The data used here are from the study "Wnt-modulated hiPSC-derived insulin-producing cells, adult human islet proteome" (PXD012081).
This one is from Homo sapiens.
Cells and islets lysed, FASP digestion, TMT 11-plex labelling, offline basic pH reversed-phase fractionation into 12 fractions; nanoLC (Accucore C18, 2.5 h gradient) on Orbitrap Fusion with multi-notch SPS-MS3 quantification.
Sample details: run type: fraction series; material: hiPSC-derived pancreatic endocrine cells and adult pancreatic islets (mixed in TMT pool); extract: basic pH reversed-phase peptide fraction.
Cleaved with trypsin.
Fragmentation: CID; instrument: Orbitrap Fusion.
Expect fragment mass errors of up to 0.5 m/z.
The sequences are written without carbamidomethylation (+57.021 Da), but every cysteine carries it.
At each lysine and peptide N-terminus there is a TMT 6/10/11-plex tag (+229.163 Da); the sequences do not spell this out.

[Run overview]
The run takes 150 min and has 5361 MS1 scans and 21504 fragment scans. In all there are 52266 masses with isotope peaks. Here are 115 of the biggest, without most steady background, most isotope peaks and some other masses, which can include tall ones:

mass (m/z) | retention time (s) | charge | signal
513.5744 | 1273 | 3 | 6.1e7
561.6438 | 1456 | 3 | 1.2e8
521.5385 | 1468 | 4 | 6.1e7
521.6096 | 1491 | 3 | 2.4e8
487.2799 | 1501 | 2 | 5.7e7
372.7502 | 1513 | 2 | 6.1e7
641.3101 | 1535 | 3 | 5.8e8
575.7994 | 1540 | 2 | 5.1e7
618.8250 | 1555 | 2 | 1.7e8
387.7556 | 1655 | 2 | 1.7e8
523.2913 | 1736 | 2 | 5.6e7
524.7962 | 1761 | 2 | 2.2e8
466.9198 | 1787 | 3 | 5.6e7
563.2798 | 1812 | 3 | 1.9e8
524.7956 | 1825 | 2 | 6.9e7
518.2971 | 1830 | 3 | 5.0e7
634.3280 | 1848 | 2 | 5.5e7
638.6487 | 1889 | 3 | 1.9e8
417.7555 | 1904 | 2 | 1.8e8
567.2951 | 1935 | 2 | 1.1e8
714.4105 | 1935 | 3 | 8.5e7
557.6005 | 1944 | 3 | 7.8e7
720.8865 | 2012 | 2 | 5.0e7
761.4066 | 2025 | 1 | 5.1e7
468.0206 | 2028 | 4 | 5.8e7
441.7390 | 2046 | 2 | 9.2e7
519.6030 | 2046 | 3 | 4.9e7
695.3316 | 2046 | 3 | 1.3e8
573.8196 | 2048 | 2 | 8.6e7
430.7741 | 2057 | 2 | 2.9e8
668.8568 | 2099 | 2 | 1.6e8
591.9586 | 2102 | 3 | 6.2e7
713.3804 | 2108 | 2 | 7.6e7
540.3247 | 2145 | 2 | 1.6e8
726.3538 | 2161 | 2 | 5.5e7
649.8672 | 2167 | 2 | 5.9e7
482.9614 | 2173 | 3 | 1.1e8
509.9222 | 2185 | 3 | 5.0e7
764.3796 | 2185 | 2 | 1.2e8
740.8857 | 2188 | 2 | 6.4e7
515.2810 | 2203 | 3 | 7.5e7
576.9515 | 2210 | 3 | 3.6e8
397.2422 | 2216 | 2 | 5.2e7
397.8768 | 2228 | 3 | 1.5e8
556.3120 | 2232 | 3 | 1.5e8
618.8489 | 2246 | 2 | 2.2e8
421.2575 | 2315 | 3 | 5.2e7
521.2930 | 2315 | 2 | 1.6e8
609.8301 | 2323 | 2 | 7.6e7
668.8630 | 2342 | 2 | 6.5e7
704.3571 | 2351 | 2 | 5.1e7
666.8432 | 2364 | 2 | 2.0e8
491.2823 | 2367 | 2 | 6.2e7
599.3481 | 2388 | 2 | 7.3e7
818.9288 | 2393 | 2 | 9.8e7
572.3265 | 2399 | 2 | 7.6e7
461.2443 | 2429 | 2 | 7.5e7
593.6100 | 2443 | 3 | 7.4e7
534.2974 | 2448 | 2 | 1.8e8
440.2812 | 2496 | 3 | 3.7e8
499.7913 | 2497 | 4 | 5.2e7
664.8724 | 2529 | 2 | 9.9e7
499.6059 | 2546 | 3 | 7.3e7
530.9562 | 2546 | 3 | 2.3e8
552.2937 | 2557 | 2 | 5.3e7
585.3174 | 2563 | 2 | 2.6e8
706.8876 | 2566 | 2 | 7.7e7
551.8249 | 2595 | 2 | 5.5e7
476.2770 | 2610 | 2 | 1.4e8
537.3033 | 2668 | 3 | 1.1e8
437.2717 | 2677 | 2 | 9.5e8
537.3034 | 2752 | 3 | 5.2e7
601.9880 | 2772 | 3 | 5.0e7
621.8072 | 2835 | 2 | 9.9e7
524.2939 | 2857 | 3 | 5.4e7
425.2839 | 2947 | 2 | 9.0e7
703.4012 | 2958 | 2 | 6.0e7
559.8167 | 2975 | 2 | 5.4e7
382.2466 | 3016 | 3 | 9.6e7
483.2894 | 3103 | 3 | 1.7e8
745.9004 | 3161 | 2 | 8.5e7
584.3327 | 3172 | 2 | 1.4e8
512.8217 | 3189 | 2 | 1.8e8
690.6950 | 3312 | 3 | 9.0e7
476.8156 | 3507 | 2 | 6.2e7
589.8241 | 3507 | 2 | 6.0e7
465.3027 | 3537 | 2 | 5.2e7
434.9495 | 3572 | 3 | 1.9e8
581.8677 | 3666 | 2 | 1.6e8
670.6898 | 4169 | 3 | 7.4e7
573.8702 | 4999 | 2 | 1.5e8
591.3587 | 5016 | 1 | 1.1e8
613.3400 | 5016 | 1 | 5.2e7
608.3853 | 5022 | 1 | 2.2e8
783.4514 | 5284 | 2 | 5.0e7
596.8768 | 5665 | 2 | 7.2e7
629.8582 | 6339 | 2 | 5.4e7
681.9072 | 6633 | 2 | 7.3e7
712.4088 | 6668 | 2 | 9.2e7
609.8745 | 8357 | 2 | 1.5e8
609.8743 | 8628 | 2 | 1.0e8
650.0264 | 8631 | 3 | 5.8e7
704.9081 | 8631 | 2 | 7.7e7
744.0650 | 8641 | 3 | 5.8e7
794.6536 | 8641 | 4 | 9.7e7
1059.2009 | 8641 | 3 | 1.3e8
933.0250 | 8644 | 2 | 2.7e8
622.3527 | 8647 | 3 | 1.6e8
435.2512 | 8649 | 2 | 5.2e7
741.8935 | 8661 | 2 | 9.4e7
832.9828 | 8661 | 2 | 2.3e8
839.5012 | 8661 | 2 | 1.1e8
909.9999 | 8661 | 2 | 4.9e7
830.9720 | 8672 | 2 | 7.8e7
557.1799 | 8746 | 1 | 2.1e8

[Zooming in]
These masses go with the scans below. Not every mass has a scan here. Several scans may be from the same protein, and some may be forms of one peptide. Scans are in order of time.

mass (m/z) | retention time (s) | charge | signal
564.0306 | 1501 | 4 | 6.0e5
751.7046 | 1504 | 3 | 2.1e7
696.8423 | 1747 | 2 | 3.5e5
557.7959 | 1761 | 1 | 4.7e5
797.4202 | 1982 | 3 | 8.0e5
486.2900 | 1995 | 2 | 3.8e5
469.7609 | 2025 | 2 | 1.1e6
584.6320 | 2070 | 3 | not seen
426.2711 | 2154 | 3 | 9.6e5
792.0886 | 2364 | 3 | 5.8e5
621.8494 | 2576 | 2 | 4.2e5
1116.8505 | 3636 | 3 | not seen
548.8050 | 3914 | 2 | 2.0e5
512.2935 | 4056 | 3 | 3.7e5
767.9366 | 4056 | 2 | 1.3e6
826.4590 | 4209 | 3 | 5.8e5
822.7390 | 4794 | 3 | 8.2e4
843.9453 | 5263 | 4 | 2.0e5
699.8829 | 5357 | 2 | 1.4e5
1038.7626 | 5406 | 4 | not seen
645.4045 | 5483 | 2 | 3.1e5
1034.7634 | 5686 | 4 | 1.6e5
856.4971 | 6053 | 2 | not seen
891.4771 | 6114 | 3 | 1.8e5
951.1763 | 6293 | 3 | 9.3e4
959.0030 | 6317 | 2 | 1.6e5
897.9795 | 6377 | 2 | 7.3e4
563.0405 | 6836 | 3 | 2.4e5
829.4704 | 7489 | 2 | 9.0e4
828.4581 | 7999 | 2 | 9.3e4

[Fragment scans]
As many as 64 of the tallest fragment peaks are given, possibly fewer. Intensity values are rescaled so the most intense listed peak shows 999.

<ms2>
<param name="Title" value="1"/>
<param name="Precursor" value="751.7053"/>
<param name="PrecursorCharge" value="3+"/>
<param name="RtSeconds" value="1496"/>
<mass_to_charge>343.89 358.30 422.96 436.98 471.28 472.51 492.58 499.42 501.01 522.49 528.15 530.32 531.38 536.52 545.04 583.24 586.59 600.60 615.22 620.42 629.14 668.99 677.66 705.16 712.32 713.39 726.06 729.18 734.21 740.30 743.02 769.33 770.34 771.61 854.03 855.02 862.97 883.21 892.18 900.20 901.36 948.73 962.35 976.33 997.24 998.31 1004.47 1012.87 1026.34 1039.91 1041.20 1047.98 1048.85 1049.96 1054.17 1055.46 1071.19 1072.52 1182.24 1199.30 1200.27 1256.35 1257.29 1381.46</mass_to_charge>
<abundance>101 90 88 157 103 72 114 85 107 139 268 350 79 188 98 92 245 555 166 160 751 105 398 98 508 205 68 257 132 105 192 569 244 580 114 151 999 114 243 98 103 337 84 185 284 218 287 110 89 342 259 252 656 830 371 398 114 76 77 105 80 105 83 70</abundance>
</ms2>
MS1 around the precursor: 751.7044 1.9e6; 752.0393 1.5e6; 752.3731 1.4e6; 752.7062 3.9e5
Sequences that fit:
* QGDRGEAGAQGPMGPSGPAGAR - 99%
Peak assignments: b4^2 at 343.89, b1 at 358.30, b6^2 at 436.98, y5 at 471.28, y11^2 at 499.42, b8^2 at 501.01, y6 at 528.15, b3 at 530.32, b3 isotope at 531.38, b9^2 at 536.52, b10^2 at 600.60, y7 at 615.22, b11^2 at 629.14, b12^2 at 677.66, y8 at 712.32, y8 isotope at 713.39, b13^2 at 743.02, y9 at 769.33, y9 isotope at 770.34, b14^2 at 771.61, b17^2 at 892.18, y10 at 900.20, y21^2 at 948.73, b19^2 at 976.33, y11 at 997.24, y11 isotope at 998.31, b20^2 at 1004.47, b21^2 at 1039.91, y12 at 1054.17, b11 at 1256.35, b11 isotope at 1257.29, y16 at 1381.46

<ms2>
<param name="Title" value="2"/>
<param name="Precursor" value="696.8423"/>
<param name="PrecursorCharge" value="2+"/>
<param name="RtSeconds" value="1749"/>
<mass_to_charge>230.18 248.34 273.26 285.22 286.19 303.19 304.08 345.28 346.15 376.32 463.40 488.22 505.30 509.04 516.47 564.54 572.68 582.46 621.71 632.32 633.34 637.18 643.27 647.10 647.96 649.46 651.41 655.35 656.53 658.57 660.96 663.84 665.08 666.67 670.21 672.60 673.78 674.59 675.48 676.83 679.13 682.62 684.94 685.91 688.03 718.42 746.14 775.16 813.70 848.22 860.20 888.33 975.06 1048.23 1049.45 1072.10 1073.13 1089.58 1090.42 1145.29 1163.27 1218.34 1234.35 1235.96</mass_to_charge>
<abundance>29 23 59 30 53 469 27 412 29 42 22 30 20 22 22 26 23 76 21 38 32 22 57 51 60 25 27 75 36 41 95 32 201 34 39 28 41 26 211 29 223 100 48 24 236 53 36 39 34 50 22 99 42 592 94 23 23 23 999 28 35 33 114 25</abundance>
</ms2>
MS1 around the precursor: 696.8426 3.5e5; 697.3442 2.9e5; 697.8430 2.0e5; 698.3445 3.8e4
Sequences that fit:
* N[Deamidated]GNMAGISDQR - 99%
Peak assignments: y2 at 303.19, b1 at 345.28, y4 at 505.30, b4 at 647.10, y6 at 675.48, precursor-H2O^2 at 688.03, b5 at 718.42, b6 at 775.16, b7 at 888.33, y10 at 1048.23, b9 at 1090.42, b10 at 1218.34

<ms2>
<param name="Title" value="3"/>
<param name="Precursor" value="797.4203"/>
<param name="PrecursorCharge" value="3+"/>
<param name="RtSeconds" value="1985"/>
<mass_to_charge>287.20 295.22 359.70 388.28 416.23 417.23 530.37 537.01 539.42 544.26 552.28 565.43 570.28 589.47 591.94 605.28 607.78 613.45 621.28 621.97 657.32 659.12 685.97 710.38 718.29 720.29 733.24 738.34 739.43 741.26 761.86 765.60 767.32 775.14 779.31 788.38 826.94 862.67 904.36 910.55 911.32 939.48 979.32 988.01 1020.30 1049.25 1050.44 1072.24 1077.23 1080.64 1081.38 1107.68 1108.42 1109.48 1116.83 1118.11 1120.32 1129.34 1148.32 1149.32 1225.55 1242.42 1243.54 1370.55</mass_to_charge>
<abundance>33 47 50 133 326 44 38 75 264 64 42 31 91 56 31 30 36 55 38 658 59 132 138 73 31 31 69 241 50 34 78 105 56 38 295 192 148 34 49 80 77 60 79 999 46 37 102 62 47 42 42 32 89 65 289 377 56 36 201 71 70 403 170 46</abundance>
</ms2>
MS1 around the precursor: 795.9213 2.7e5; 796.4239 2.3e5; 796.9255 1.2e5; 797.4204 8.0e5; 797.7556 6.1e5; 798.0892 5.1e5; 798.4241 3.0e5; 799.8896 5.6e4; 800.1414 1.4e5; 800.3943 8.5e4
Sequences that fit:
* GEPGPAGPQGAP[Oxidation]GPAGEEGKR - 90%
Peak assignments: b1 at 287.20, y3^2 at 295.22, y4^2 at 359.70, a2 at 388.28, b2 at 416.23, b2 isotope at 417.23, b10-H2O^2 at 530.37, b10^2 at 539.42, b4-H2O at 552.28, b4 at 570.28, y3 at 589.47, y10^2 at 621.97, y11^2 at 657.32, y19^3 at 659.12, y12^2 at 685.97, a6 at 710.38, b6-H2O at 720.29, b6 at 738.34, b6 isotope at 739.43, y15^2 at 826.94, y6 at 904.36, y18^2 at 939.48, y19^2 at 988.01, b20^2 at 1108.42, y10-NH3 at 1225.55, y10 at 1242.42, y10 isotope at 1243.54

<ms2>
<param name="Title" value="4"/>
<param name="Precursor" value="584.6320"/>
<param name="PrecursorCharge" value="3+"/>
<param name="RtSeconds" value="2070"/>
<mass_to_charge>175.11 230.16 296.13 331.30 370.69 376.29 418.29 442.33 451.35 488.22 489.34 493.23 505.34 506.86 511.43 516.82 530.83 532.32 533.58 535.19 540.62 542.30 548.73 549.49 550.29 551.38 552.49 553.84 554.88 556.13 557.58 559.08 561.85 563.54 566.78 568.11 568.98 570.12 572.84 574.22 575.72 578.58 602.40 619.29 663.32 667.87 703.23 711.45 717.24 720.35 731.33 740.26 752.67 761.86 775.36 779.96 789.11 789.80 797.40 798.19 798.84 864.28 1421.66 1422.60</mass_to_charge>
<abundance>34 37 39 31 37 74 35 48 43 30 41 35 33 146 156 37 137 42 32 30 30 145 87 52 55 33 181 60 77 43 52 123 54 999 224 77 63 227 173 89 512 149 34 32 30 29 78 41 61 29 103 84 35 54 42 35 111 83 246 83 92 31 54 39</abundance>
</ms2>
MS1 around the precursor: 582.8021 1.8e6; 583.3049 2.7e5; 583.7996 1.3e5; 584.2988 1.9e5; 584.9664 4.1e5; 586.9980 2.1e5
Sequences that fit:
* TSPSETSLEMERR - 99%
Peak assignments: y1 at 175.11, y4^2 at 296.13, b2 at 418.29, y3-H2O at 442.33, b7-H2O^2 at 451.35, y8^2 at 511.43, b8^2 at 516.82, y9-H2O^2 at 566.78, y4-NH3 or a4 at 574.22, y9^2 at 575.72, precursor-H2O^3 at 578.58, b4 at 602.40, y10^2 at 619.29, y11^2 at 667.87, y5 at 720.35, b5 at 731.33, b12^2 at 789.11

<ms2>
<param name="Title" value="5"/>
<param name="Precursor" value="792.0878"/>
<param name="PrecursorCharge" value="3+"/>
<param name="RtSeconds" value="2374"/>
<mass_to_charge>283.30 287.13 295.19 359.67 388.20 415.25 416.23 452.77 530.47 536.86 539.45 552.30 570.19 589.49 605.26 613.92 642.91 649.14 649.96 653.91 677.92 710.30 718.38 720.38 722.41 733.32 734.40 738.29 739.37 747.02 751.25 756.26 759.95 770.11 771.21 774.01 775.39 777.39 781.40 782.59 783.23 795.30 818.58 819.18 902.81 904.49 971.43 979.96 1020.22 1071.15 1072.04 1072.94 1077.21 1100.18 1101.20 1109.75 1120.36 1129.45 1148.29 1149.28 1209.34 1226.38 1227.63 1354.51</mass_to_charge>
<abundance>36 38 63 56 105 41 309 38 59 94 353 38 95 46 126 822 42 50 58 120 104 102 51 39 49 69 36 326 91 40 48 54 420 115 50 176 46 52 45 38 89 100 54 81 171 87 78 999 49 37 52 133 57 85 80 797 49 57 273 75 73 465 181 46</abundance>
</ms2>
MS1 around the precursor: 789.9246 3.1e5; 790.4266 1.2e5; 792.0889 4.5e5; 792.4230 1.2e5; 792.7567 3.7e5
Relative to scan 3, this peptide measures about 16.00 Da lighter. Shared peaks include scan 3's b2, b4, b6, b10^2, y3, y3^2, y4^2 and y6. Shifted by that mass, divided by the ion's charge: scan 3's y10 to 1226.38, y10^2 to 613.92, y12^2 to 677.92, y15^2 to 819.18, y19^2 to 979.96.
Sequences that fit:
* GEPGPAGPQGAPGPAGEEGKR - 99%
Peak assignments: b1 at 287.13, y3^2 at 295.19, y4^2 at 359.67, a2 at 388.20, b2 at 416.23, y6^2 at 452.77, y8^2 at 536.86, b10^2 at 539.45, b4-H2O at 552.30, b4 at 570.19, y3 at 589.49, y10-NH3^2 or y10-H2O^2 at 605.26, y10^2 at 613.92, b13-H2O^2 at 642.91, y19^3 at 653.91, y12^2 at 677.92, a6 at 710.30, y4 at 718.38, b6-H2O at 720.38, b6 at 738.29, b6 isotope at 739.37, b7-H2O at 777.39, b7 at 795.30, y15^2 at 819.18, y17^2 at 902.81, y6 at 904.49, y19^2 at 979.96, y9 at 1129.45, b11 at 1148.29, b11 isotope at 1149.28, y10 at 1226.38, y12 at 1354.51

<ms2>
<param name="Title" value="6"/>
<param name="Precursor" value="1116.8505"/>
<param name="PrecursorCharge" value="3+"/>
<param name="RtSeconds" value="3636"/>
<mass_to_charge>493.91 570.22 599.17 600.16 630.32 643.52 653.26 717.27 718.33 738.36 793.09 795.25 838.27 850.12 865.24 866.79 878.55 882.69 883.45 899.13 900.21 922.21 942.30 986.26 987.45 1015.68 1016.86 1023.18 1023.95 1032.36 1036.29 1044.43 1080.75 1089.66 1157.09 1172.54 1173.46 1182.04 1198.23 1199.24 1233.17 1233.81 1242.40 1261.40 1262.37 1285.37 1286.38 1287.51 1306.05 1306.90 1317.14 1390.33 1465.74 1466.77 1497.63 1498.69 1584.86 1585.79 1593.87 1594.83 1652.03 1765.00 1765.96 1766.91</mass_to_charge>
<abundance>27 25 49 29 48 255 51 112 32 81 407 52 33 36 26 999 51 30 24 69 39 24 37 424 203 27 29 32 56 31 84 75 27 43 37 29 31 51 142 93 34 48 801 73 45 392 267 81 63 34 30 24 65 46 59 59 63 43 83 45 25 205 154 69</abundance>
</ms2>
Sequences that fit:
* GP[Oxidation]P[Oxidation]GPAGAP[Oxidation]GPQGFQGNP[Oxidation]GEP[Oxidation]GEP[Oxidation]GVSGPM[Oxidation]GPR - 40%
* GP[Oxidation]P[Oxidation]GPAGAP[Oxidation]GPQGFQGNP[Oxidation]GEP[Oxidation]GEP[Oxidation]GVSGP[Oxidation]MGPR - 15%
* GP[Oxidation]P[Oxidation]GPAGAP[Oxidation]GPQGFQGNP[Oxidation]GEP[Oxidation]GEP[Oxidation]GVSGPMGP[Oxidation]R - 10%
* GPP[Oxidation]GP[Oxidation]AGAP[Oxidation]GPQGFQGNP[Oxidation]GEP[Oxidation]GEP[Oxidation]GVSGPM[Oxidation]GPR - 5%
Peak assignments for the leading candidate: y10^2 at 493.91, b4 at 570.22, y6 at 630.32, y13^2 at 643.52, y7 at 717.27, y7 isotope at 718.33, b6 at 738.36, y16^2 at 793.09, b7 at 795.25, y17^2 at 850.12, y18^2 at 878.55, y19^2 at 942.30, y10 at 986.26, y10 isotope at 987.45, b10 at 1036.29, y21^2 at 1044.43, y23^2 at 1157.09, y12 at 1172.54, b23^2 at 1182.04, y25^2 at 1242.40, y13 at 1285.37, y13 isotope at 1286.38, y27^2 at 1306.05, y29^2 at 1390.33, b14 at 1465.74, b14 isotope at 1466.77, b15 at 1593.87, b15 isotope at 1594.83, b17 at 1765.00, b17 isotope at 1765.96

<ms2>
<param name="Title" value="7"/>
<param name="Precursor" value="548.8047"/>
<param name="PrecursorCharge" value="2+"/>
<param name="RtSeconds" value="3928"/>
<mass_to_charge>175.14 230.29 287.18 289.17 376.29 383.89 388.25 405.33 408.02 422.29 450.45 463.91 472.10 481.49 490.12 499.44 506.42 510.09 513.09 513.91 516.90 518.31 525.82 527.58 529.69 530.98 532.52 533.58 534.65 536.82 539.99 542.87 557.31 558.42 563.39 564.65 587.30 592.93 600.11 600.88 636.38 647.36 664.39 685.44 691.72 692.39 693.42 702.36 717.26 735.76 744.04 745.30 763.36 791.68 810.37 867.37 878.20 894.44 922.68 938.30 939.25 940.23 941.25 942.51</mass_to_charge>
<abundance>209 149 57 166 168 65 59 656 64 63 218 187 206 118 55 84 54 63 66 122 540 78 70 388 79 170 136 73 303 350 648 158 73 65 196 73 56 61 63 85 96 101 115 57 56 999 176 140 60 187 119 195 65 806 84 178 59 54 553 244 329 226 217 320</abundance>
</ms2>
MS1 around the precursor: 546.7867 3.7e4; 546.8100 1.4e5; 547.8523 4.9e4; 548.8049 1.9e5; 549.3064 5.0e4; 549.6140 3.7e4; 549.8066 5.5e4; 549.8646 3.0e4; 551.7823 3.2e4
Sequences that fit:
* GYIEVMR - 99%
Peak assignments: y1 at 175.14, b1 at 287.18, y2-NH3 at 289.17, y3-NH3 at 388.25, y3 at 405.33, a2 at 422.29, b2 at 450.45, y4 at 534.65, precursor-H2O^2 at 539.99, b3 at 563.39, y5 at 647.36, b4 at 692.39, b4 isotope at 693.42, b5 at 791.68, y6 at 810.37, b6 at 922.68

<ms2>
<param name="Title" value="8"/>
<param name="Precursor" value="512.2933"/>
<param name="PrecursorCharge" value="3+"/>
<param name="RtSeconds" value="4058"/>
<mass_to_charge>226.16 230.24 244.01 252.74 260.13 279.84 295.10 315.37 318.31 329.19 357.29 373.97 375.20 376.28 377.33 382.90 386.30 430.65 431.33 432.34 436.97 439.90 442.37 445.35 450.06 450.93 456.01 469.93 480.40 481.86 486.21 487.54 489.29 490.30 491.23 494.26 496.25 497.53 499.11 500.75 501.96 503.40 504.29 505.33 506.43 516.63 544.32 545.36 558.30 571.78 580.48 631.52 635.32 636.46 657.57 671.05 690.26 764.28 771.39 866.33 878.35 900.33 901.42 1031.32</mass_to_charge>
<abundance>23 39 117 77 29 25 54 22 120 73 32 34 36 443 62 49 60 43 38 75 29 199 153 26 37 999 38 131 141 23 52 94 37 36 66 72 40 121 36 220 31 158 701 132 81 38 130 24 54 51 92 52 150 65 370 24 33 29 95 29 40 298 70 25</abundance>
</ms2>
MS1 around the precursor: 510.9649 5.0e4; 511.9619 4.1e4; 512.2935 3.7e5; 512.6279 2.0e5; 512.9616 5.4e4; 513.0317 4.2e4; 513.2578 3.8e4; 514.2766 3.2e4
Sequences that fit:
* SQVINEMQK - 99%
Peak assignments: y3^2 at 318.31, b4^2 at 329.19, y1 at 376.28, b5^2 at 386.30, y5^2 at 439.90, b2 at 445.35, b6^2 at 450.93, y6^2 at 496.25, y2 at 504.29, y2 isotope at 505.33, b3 at 544.32, b3 isotope at 545.36, b8^2 at 580.48, y3 at 635.32, y3 isotope at 636.46, b4 at 657.57, b5 at 771.39, y5 at 878.35, b6 at 900.33, b6 isotope at 901.42

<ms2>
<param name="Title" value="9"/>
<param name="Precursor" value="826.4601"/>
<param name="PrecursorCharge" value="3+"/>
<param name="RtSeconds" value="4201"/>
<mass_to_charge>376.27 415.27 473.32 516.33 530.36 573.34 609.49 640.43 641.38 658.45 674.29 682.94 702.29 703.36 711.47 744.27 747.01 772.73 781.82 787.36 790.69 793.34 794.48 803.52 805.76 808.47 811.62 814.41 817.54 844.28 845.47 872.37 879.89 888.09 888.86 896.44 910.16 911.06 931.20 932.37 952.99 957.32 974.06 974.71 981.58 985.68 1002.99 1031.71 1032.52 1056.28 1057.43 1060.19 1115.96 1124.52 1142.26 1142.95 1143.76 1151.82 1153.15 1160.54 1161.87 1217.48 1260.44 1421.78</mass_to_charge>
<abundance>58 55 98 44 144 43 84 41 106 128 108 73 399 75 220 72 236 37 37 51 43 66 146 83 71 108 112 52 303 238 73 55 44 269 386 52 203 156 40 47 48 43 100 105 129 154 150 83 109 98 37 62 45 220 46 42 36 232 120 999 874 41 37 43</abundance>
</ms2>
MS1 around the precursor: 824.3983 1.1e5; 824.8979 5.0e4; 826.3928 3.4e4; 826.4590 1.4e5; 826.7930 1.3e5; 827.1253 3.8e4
Sequences that fit: unidentified

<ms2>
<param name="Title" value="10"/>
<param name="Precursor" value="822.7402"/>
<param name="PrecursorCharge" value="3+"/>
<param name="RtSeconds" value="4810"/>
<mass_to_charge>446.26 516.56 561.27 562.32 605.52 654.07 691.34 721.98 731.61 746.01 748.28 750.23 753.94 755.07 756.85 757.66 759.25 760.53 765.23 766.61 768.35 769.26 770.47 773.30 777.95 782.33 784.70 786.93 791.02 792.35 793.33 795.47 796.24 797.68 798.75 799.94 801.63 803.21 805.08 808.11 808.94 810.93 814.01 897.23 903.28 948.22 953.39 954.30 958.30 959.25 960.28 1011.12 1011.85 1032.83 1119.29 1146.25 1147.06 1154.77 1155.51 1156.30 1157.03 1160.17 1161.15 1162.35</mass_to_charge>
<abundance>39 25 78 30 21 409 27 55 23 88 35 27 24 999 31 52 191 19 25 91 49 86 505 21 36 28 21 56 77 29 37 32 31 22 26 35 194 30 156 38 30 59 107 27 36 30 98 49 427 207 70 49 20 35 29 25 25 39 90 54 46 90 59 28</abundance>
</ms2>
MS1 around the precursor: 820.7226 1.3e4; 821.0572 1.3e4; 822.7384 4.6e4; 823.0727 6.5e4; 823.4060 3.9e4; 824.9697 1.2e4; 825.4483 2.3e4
Sequences that fit:
* TDDKICDSDPAQMENIR - 98%
Peak assignments: b3 at 561.27, b3 isotope at 562.32, b7^2 at 654.07, b9-H2O^2 at 746.01, b9^2 at 755.07, y14^2 at 953.39, y8 at 958.30, y8 isotope at 959.25, y10 at 1160.17, y10 isotope at 1161.15

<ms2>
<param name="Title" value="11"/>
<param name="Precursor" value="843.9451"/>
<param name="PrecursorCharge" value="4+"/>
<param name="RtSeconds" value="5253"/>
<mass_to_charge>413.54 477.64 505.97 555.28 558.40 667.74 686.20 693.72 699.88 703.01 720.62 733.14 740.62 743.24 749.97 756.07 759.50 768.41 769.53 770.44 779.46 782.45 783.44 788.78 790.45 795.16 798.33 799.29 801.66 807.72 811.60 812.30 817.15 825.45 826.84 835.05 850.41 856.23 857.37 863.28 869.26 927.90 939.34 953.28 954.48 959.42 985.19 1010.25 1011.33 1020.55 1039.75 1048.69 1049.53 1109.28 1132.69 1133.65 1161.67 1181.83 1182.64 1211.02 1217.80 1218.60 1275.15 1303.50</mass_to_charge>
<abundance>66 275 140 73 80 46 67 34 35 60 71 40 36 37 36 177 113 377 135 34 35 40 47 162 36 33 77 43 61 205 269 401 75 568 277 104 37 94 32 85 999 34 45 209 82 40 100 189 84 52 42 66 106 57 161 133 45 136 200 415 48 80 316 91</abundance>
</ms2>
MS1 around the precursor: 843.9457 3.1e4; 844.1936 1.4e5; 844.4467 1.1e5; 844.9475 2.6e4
Sequences that fit: unassigned

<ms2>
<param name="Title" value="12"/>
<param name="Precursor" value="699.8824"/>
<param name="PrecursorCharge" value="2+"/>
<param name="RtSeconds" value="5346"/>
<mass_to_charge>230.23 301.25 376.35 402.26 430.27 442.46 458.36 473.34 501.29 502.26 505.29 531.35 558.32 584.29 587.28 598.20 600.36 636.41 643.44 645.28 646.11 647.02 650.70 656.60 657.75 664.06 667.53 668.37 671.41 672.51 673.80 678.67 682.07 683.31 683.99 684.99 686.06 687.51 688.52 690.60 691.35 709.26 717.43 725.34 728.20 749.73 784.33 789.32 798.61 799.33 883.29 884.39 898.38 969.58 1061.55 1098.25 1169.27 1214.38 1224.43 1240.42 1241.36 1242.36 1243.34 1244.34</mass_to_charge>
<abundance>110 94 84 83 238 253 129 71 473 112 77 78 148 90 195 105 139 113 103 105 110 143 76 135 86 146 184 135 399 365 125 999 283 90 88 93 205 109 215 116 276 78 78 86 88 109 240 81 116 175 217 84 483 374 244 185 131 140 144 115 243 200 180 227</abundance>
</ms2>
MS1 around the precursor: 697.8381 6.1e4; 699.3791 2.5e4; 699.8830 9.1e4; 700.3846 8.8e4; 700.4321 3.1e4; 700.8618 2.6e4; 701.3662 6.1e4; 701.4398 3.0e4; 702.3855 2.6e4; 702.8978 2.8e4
Sequences that fit:
* AEAGILNYYR - 99%
Peak assignments: b1 at 301.25, a2 at 402.26, b2 at 430.27, a3 at 473.34, y3 or b3 at 501.29, b4 at 558.32, a5 at 643.44, b5 at 671.41, y7 at 898.38, y8 at 969.58, b8 at 1061.55

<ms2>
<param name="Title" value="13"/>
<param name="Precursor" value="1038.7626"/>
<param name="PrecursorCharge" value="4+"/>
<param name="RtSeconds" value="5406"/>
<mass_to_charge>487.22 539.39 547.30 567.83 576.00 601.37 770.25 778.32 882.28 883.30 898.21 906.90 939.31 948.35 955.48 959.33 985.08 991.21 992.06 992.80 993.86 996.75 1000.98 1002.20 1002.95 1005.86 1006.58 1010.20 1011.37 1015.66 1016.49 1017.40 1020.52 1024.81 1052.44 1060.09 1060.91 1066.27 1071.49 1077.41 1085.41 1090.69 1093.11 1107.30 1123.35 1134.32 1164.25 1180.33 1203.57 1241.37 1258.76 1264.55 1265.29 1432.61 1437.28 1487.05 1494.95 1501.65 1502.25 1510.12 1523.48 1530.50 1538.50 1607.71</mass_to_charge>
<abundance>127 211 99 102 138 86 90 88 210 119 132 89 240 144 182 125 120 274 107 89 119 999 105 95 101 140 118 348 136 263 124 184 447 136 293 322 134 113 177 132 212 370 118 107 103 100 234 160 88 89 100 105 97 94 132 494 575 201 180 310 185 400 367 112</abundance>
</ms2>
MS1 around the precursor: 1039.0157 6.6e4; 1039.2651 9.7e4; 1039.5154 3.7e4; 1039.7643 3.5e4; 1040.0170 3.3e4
Sequences that fit:
* AGEP[Oxidation]GLQGPAGPPGEKGEP[Oxidation]GDDGPSGAEGPP[Oxidation]GPQGLAGQR - 20%
* AGEP[Oxidation]GLQGPAGPP[Oxidation]GEKGEPGDDGPSGAEGPP[Oxidation]GPQGLAGQR - 10%
Peak assignments for the leading candidate: b3 at 487.22, y11^2 at 547.30, y12^2 at 576.00, y6 at 601.37, b6 at 770.25, b8 at 955.48, y10 at 996.75, y22^2 at 1024.81, b9 at 1052.44, b27^2 at 1437.28, y29^2 at 1487.05, y16 at 1494.95, b28^2 at 1501.65, b29^2 at 1530.50

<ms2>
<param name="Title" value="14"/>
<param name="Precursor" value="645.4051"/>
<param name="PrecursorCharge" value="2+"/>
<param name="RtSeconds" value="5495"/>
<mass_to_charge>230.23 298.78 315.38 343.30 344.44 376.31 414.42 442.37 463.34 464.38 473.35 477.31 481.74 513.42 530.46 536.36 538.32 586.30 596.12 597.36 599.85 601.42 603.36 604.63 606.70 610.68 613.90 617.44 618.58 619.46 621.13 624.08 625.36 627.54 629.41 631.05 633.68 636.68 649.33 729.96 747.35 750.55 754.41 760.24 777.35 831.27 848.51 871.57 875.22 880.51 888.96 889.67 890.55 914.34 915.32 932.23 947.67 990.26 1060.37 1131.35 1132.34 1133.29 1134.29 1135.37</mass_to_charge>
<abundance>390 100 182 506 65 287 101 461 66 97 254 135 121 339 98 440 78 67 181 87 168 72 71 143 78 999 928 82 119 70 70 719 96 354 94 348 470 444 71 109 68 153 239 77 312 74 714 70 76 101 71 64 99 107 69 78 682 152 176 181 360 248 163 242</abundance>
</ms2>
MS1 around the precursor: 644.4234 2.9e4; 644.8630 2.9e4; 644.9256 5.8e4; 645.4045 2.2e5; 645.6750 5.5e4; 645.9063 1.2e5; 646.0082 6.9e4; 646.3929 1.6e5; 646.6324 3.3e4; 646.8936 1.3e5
Sequences that fit:
* IVAQLCK - 60%
* LVAQICK - 20%
* LVAQLCK - 20%
Peak assignments for the leading candidate: a1 at 315.38, b1 at 343.30, y1 at 376.31, a2 at 414.42, b2 at 442.37, b3 at 513.42, y2 at 536.36, precursor-H2O^2 at 636.68, y3 at 649.33, b5 at 754.41, y4 at 777.35, y5 at 848.51, y6 at 947.67

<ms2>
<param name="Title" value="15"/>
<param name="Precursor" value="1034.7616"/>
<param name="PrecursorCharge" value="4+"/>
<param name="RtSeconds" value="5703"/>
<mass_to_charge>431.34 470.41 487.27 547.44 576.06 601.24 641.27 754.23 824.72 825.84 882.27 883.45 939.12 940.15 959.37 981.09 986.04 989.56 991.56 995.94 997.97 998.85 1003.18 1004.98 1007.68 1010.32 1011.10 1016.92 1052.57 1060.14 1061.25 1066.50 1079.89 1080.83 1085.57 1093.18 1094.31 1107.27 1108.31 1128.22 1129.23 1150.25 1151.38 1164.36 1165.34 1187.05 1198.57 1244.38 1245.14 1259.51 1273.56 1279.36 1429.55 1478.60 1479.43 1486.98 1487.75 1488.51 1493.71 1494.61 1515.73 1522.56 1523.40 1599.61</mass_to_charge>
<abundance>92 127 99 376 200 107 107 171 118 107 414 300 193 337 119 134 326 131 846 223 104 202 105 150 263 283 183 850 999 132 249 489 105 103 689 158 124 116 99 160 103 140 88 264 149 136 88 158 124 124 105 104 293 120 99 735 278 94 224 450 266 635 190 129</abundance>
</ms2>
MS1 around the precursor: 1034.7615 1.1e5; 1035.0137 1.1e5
Sequences that fit:
* AGEPGLQGPAGPP[Oxidation]GEKGEPGDDGPSGAEGPP[Oxidation]GPQGLAGQR - 60%
Peak assignments: b3 at 487.27, y11^2 at 547.44, y6 at 601.24, b5 at 641.27, b6 at 754.23, y18^2 at 824.72, b7 at 882.27, y20^2 at 940.15, y29^3 at 991.56, y22^2 at 1016.92, b18^2 at 1052.57, y32^3 at 1066.50, y33^3 at 1085.57, y11 at 1093.18, y11 isotope at 1094.31, b10 at 1107.27, b10 isotope at 1108.31, y34^3 at 1128.22, y12 at 1150.25, y12 isotope at 1151.38, b11 at 1164.36, b11 isotope at 1165.34, b21^2 at 1187.05, b22^2 or b12-NH3 at 1244.38, y13 at 1279.36, y29^2 at 1486.98, b28^2 at 1493.71, y16 at 1494.61, b29^2 at 1522.56, y32^2 at 1599.61

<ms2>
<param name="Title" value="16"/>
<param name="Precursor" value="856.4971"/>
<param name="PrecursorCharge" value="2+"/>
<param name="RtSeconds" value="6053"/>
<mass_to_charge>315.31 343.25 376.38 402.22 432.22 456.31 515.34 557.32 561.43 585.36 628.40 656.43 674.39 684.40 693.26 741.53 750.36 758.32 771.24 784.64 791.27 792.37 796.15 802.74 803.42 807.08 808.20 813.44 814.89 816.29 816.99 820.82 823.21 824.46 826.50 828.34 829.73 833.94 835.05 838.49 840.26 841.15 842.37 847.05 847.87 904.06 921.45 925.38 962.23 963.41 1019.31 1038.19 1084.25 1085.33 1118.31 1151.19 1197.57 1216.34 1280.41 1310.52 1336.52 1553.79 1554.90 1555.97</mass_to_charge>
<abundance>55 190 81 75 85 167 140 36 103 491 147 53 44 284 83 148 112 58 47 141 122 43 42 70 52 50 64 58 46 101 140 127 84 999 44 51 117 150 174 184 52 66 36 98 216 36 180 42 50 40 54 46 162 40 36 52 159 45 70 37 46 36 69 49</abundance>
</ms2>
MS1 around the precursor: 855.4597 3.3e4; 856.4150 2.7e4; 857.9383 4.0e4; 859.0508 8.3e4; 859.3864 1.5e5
Sequences that fit:
* TAILYGNGPGYK - 99%
Peak assignments: y1 at 376.38, b2 at 402.22, b3 at 515.34, b4 at 628.40, y4 at 693.26, y5 at 750.36, y7 at 921.45, y9 at 1197.57, y10 at 1310.52, b11 at 1336.52

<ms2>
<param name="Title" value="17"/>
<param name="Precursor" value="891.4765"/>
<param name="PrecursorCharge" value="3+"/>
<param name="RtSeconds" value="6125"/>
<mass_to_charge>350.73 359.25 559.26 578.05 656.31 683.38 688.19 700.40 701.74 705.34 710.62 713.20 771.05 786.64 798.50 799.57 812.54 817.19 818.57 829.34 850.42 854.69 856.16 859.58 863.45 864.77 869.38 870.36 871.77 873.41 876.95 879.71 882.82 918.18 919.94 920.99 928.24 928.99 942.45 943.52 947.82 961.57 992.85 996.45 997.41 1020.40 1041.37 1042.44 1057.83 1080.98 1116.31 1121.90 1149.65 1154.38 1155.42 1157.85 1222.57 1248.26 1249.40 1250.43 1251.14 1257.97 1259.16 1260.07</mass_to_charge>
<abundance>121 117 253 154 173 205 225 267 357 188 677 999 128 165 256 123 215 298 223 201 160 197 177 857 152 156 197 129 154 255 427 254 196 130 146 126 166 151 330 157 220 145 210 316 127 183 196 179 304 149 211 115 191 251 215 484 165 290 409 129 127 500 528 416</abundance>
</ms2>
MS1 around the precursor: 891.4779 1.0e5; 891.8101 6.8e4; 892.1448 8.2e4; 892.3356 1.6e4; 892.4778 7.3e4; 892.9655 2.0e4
Sequences that fit:
* EAEEETTNDNGVLVLEPARK - 99%
Peak assignments: y4^2 at 350.73, b1 or y1-NH3 at 359.25, b3 at 559.26, y4-NH3 at 683.38, b4 at 688.19, y4 at 700.40, b11^2 at 710.62, y11^2 at 713.20, b5 at 817.19, y5 at 829.34, b6 at 918.18, y6 at 942.45, y6 isotope at 943.52, y16^2 at 992.85, y7 at 1041.37, y17^2 at 1057.83, b8-NH3 at 1116.31, y18^2 at 1121.90, y19^2 at 1157.85, b9 at 1248.26

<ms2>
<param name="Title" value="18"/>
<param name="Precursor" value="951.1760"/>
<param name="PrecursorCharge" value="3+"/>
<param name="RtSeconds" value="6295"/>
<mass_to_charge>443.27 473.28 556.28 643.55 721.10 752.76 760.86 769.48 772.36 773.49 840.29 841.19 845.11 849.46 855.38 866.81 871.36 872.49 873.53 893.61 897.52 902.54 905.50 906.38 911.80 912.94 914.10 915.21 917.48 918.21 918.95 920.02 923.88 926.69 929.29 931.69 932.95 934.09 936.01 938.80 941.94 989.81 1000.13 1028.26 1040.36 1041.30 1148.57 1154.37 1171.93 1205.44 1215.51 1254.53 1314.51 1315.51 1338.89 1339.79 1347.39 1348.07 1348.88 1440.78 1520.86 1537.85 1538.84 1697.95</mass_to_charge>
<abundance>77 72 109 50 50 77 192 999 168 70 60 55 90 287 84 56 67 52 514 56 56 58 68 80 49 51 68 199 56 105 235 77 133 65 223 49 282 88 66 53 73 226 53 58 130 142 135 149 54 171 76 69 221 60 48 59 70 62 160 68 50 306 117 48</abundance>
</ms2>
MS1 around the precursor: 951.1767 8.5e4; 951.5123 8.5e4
Sequences that fit:
* NVLSETPAICPPQNTENQRPK - 99%
Peak assignments: b2 at 443.27, y2 at 473.28, b3 at 556.28, y10^2 at 721.10, y11-NH3^2 or y11-H2O^2 at 760.86, y11^2 at 769.48, b5 at 772.36, b5 isotope at 773.49, y12^2 at 849.46, b6-H2O at 855.38, y5 at 871.36, b6 at 873.53, b15-H2O^2 at 917.48, b15^2 at 926.69, y14-NH3^2 or y14-H2O^2 at 932.95, y15^2 at 989.81, y16^2 at 1040.36, b8 at 1041.30, y18^2 at 1148.57, b9 at 1154.37, y19^2 at 1205.44, y8 at 1215.51, y20^2 at 1254.53, b10 at 1314.51, b10 isotope at 1315.51, y10 at 1440.78, y11 at 1537.85, y11 isotope at 1538.84, y12 at 1697.95

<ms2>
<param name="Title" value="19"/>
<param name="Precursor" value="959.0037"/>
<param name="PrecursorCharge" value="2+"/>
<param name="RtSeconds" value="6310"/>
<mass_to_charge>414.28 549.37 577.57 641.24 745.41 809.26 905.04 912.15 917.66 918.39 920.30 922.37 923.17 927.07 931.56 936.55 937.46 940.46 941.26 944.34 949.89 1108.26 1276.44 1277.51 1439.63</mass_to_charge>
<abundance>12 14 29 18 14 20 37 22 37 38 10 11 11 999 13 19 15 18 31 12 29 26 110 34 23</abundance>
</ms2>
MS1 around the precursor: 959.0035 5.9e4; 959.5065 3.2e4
Sequences that fit:
* TM[Oxidation]YPAPVTSSVYLSR - 90%
Peak assignments: b5 at 809.26, y8 at 912.15, precursor-H2O^2 at 949.89, y10 at 1108.26, y12 at 1276.44, y12 isotope at 1277.51, y13 at 1439.63

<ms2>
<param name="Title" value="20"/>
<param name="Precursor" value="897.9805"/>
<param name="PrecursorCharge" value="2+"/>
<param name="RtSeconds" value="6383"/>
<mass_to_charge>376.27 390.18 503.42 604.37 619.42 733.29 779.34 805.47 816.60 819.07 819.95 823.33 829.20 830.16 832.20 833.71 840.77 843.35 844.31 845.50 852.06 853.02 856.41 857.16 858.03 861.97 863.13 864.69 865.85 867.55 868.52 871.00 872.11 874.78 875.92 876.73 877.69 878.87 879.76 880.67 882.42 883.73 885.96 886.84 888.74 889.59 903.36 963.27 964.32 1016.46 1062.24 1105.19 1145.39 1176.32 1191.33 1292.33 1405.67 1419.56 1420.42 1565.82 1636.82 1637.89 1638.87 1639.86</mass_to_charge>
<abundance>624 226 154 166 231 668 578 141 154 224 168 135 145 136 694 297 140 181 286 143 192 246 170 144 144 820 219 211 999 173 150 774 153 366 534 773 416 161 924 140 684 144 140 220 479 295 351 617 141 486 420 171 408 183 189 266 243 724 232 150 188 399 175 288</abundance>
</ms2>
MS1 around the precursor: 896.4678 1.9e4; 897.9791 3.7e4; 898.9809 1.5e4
Sequences that fit:
* CLTEVALCQDK - 99%
Peak assignments: y1 at 376.27, b1 at 390.18, b2 at 503.42, b3 at 604.37, y3 at 619.42, b4 at 733.29, y4 at 779.34, b5 at 832.20, precursor-H2O^2 at 888.74, b6 at 903.36, y6 at 963.27, y6 isotope at 964.32, b7 at 1016.46, y7 at 1062.24, b8 at 1176.32, y8 at 1191.33, y9 at 1292.33, y10 at 1405.67, b10 at 1419.56, b10 isotope at 1420.42

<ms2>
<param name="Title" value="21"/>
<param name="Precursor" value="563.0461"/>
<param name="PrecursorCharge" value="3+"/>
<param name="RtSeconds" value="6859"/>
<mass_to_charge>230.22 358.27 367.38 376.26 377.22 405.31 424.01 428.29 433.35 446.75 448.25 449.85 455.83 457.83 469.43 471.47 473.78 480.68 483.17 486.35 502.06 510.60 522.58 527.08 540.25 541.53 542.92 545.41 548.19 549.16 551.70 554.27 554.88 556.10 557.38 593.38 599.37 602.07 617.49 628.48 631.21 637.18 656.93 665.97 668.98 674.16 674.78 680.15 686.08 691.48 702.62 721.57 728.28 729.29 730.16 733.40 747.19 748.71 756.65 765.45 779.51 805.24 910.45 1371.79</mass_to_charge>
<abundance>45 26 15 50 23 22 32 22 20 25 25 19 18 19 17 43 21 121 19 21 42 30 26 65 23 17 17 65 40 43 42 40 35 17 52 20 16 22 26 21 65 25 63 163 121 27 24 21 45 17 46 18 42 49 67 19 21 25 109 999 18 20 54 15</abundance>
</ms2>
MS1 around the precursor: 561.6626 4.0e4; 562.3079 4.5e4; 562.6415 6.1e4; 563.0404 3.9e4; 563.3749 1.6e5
Sequences that fit:
* LQDVRLKK - 80%
* QGALELIKK - 10%
Peak assignments for the leading candidate: y1 at 376.26, y3^2 at 424.01, b2 at 471.47, y4^2 at 502.06

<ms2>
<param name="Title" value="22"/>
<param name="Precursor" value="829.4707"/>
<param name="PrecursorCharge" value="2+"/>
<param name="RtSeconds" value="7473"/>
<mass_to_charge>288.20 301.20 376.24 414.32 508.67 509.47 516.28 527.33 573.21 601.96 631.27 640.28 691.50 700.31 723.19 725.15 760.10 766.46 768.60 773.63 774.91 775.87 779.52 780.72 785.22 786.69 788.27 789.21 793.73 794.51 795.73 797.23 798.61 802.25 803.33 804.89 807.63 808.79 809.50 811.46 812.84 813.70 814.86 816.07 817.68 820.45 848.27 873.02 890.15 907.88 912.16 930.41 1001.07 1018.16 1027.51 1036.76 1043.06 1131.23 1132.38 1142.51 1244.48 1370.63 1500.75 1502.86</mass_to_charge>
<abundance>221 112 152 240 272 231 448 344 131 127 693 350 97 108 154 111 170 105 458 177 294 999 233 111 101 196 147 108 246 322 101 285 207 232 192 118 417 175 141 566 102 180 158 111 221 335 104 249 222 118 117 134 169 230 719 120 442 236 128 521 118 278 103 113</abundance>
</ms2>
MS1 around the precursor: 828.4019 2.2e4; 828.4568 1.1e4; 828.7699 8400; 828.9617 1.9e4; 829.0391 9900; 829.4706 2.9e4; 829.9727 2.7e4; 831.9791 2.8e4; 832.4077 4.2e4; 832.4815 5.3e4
Sequences that fit:
* ALLIQGSN[Deamidated]DVEIR - 99%
Peak assignments: y2 at 288.20, b1 at 301.20, b2 at 414.32, y4 at 516.28, b3 at 527.33, y5 at 631.27, b4 at 640.28, b5 at 768.60, precursor-H2O^2 at 820.45, y8 at 890.15, y9 at 1018.16, b8 at 1027.51, y10 at 1131.23, y10 isotope at 1132.38, b9 at 1142.51, y11 at 1244.48, b11 at 1370.63

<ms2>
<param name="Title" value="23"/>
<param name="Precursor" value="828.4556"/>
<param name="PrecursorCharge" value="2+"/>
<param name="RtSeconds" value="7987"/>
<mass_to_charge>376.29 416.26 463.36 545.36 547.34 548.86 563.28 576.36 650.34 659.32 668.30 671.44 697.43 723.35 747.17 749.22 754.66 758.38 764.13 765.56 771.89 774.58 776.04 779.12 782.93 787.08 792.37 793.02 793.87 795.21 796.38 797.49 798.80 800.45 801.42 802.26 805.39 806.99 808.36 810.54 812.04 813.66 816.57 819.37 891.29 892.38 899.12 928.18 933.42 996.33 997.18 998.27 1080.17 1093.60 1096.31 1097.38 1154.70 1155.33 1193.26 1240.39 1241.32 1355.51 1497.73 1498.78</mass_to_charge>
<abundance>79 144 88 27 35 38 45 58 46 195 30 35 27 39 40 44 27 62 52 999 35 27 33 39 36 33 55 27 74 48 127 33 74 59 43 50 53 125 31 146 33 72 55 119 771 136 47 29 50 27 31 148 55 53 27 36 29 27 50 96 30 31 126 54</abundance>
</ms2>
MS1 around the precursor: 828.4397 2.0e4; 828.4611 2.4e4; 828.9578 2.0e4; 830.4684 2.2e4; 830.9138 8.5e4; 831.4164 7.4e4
Sequences that fit:
* ADFSDPAFISK - 99%
Peak assignments: y1 at 376.29, b2 at 416.26, y2 at 463.36, b3-H2O at 545.36, y8^2 at 547.34, b3 at 563.28, y3 at 576.36, b4 at 650.34, y4 at 723.35, b5 at 765.56, precursor-H2O^2 at 819.37, y6 at 891.29, y6 isotope at 892.38, b7 at 933.42, y8 at 1093.60, y9 at 1240.39, y9 isotope at 1241.32

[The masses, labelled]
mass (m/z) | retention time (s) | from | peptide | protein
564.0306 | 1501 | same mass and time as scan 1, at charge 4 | QGDRGEAGAQGPMGPSGPAGAR | COL2A1
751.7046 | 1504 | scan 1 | QGDRGEAGAQGPMGPSGPAGAR | COL2A1
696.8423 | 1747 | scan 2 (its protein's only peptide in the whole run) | N[Deamidated]GNMAGISDQR | SERPIND1 (rests on one peptide)
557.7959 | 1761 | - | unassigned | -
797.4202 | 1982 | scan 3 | GEPGPAGPQGAP[Oxidation]GPAGEEGKR | COL2A1
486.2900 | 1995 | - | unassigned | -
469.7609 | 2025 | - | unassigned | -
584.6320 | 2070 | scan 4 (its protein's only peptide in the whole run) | TSPSETSLEMERR | TMEM63C (rests on one peptide)
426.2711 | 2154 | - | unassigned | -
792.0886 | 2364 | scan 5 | GEPGPAGPQGAPGPAGEEGKR | COL2A1
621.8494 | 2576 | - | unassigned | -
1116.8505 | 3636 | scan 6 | GP[Oxidation]P[Oxidation]GPAGAP[Oxidation]GPQGFQGNP[Oxidation]GEP[Oxidation]GEP[Oxidation]GVSGPM[Oxidation]GPR (only a guess) | COL2A1, if the peptide is right
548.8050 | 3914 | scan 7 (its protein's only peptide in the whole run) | GYIEVMR | PPP1R12C (rests on one peptide)
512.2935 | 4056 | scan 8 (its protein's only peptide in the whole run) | SQVINEMQK | ATG5 (rests on one peptide)
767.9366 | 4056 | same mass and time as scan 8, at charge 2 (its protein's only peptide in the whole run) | SQVINEMQK | ATG5 (rests on one peptide)
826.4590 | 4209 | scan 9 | unassigned | -
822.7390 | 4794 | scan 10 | TDDKICDSDPAQMENIR | ADGRL3
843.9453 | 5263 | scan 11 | unassigned | -
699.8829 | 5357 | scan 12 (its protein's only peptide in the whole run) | AEAGILNYYR | ALKBH1 (rests on one peptide)
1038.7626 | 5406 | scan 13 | AGEP[Oxidation]GLQGPAGPPGEKGEP[Oxidation]GDDGPSGAEGPP[Oxidation]GPQGLAGQR (only a guess) | COL2A1, if the peptide is right
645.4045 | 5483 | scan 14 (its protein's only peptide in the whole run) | IVAQLCK (I or L uncertain) | TAF6 (or a close relative) (rests on one peptide)
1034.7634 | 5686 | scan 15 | AGEPGLQGPAGPP[Oxidation]GEKGEPGDDGPSGAEGPP[Oxidation]GPQGLAGQR (uncertain) | COL2A1, if the peptide is right
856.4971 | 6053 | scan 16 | TAILYGNGPGYK | ALPL
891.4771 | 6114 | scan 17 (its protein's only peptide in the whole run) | EAEEETTNDNGVLVLEPARK | MCAM (rests on one peptide)
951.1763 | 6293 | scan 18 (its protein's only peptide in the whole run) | NVLSETPAICPPQNTENQRPK | WDHD1 (rests on one peptide)
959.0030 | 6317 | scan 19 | TM[Oxidation]YPAPVTSSVYLSR | ELP1
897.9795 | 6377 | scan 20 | CLTEVALCQDK | ATM
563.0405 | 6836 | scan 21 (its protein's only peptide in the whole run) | LQDVRLKK (uncertain) | ITSN2, if the peptide is right (rests on one peptide)
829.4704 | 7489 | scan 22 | ALLIQGSN[Deamidated]DVEIR | COL2A1
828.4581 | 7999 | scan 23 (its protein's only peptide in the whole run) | ADFSDPAFISK | SERPIND1 (rests on one peptide)

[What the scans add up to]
- Scans 1, 3, 5 and 22: 3 peptides of Collagen alpha-1(II) chain (COL2A1, P02458). These scans cover residues 471-491, 1085-1106 and 1410-1422 of its 1487 residues. Scans 6, 13 and 15 may belong here too.
- Scans 2 and 23: 2 peptides of Heparin cofactor 2 (SERPIND1, P05546). These scans cover residues 251-261 and 421-431 of its 499 residues.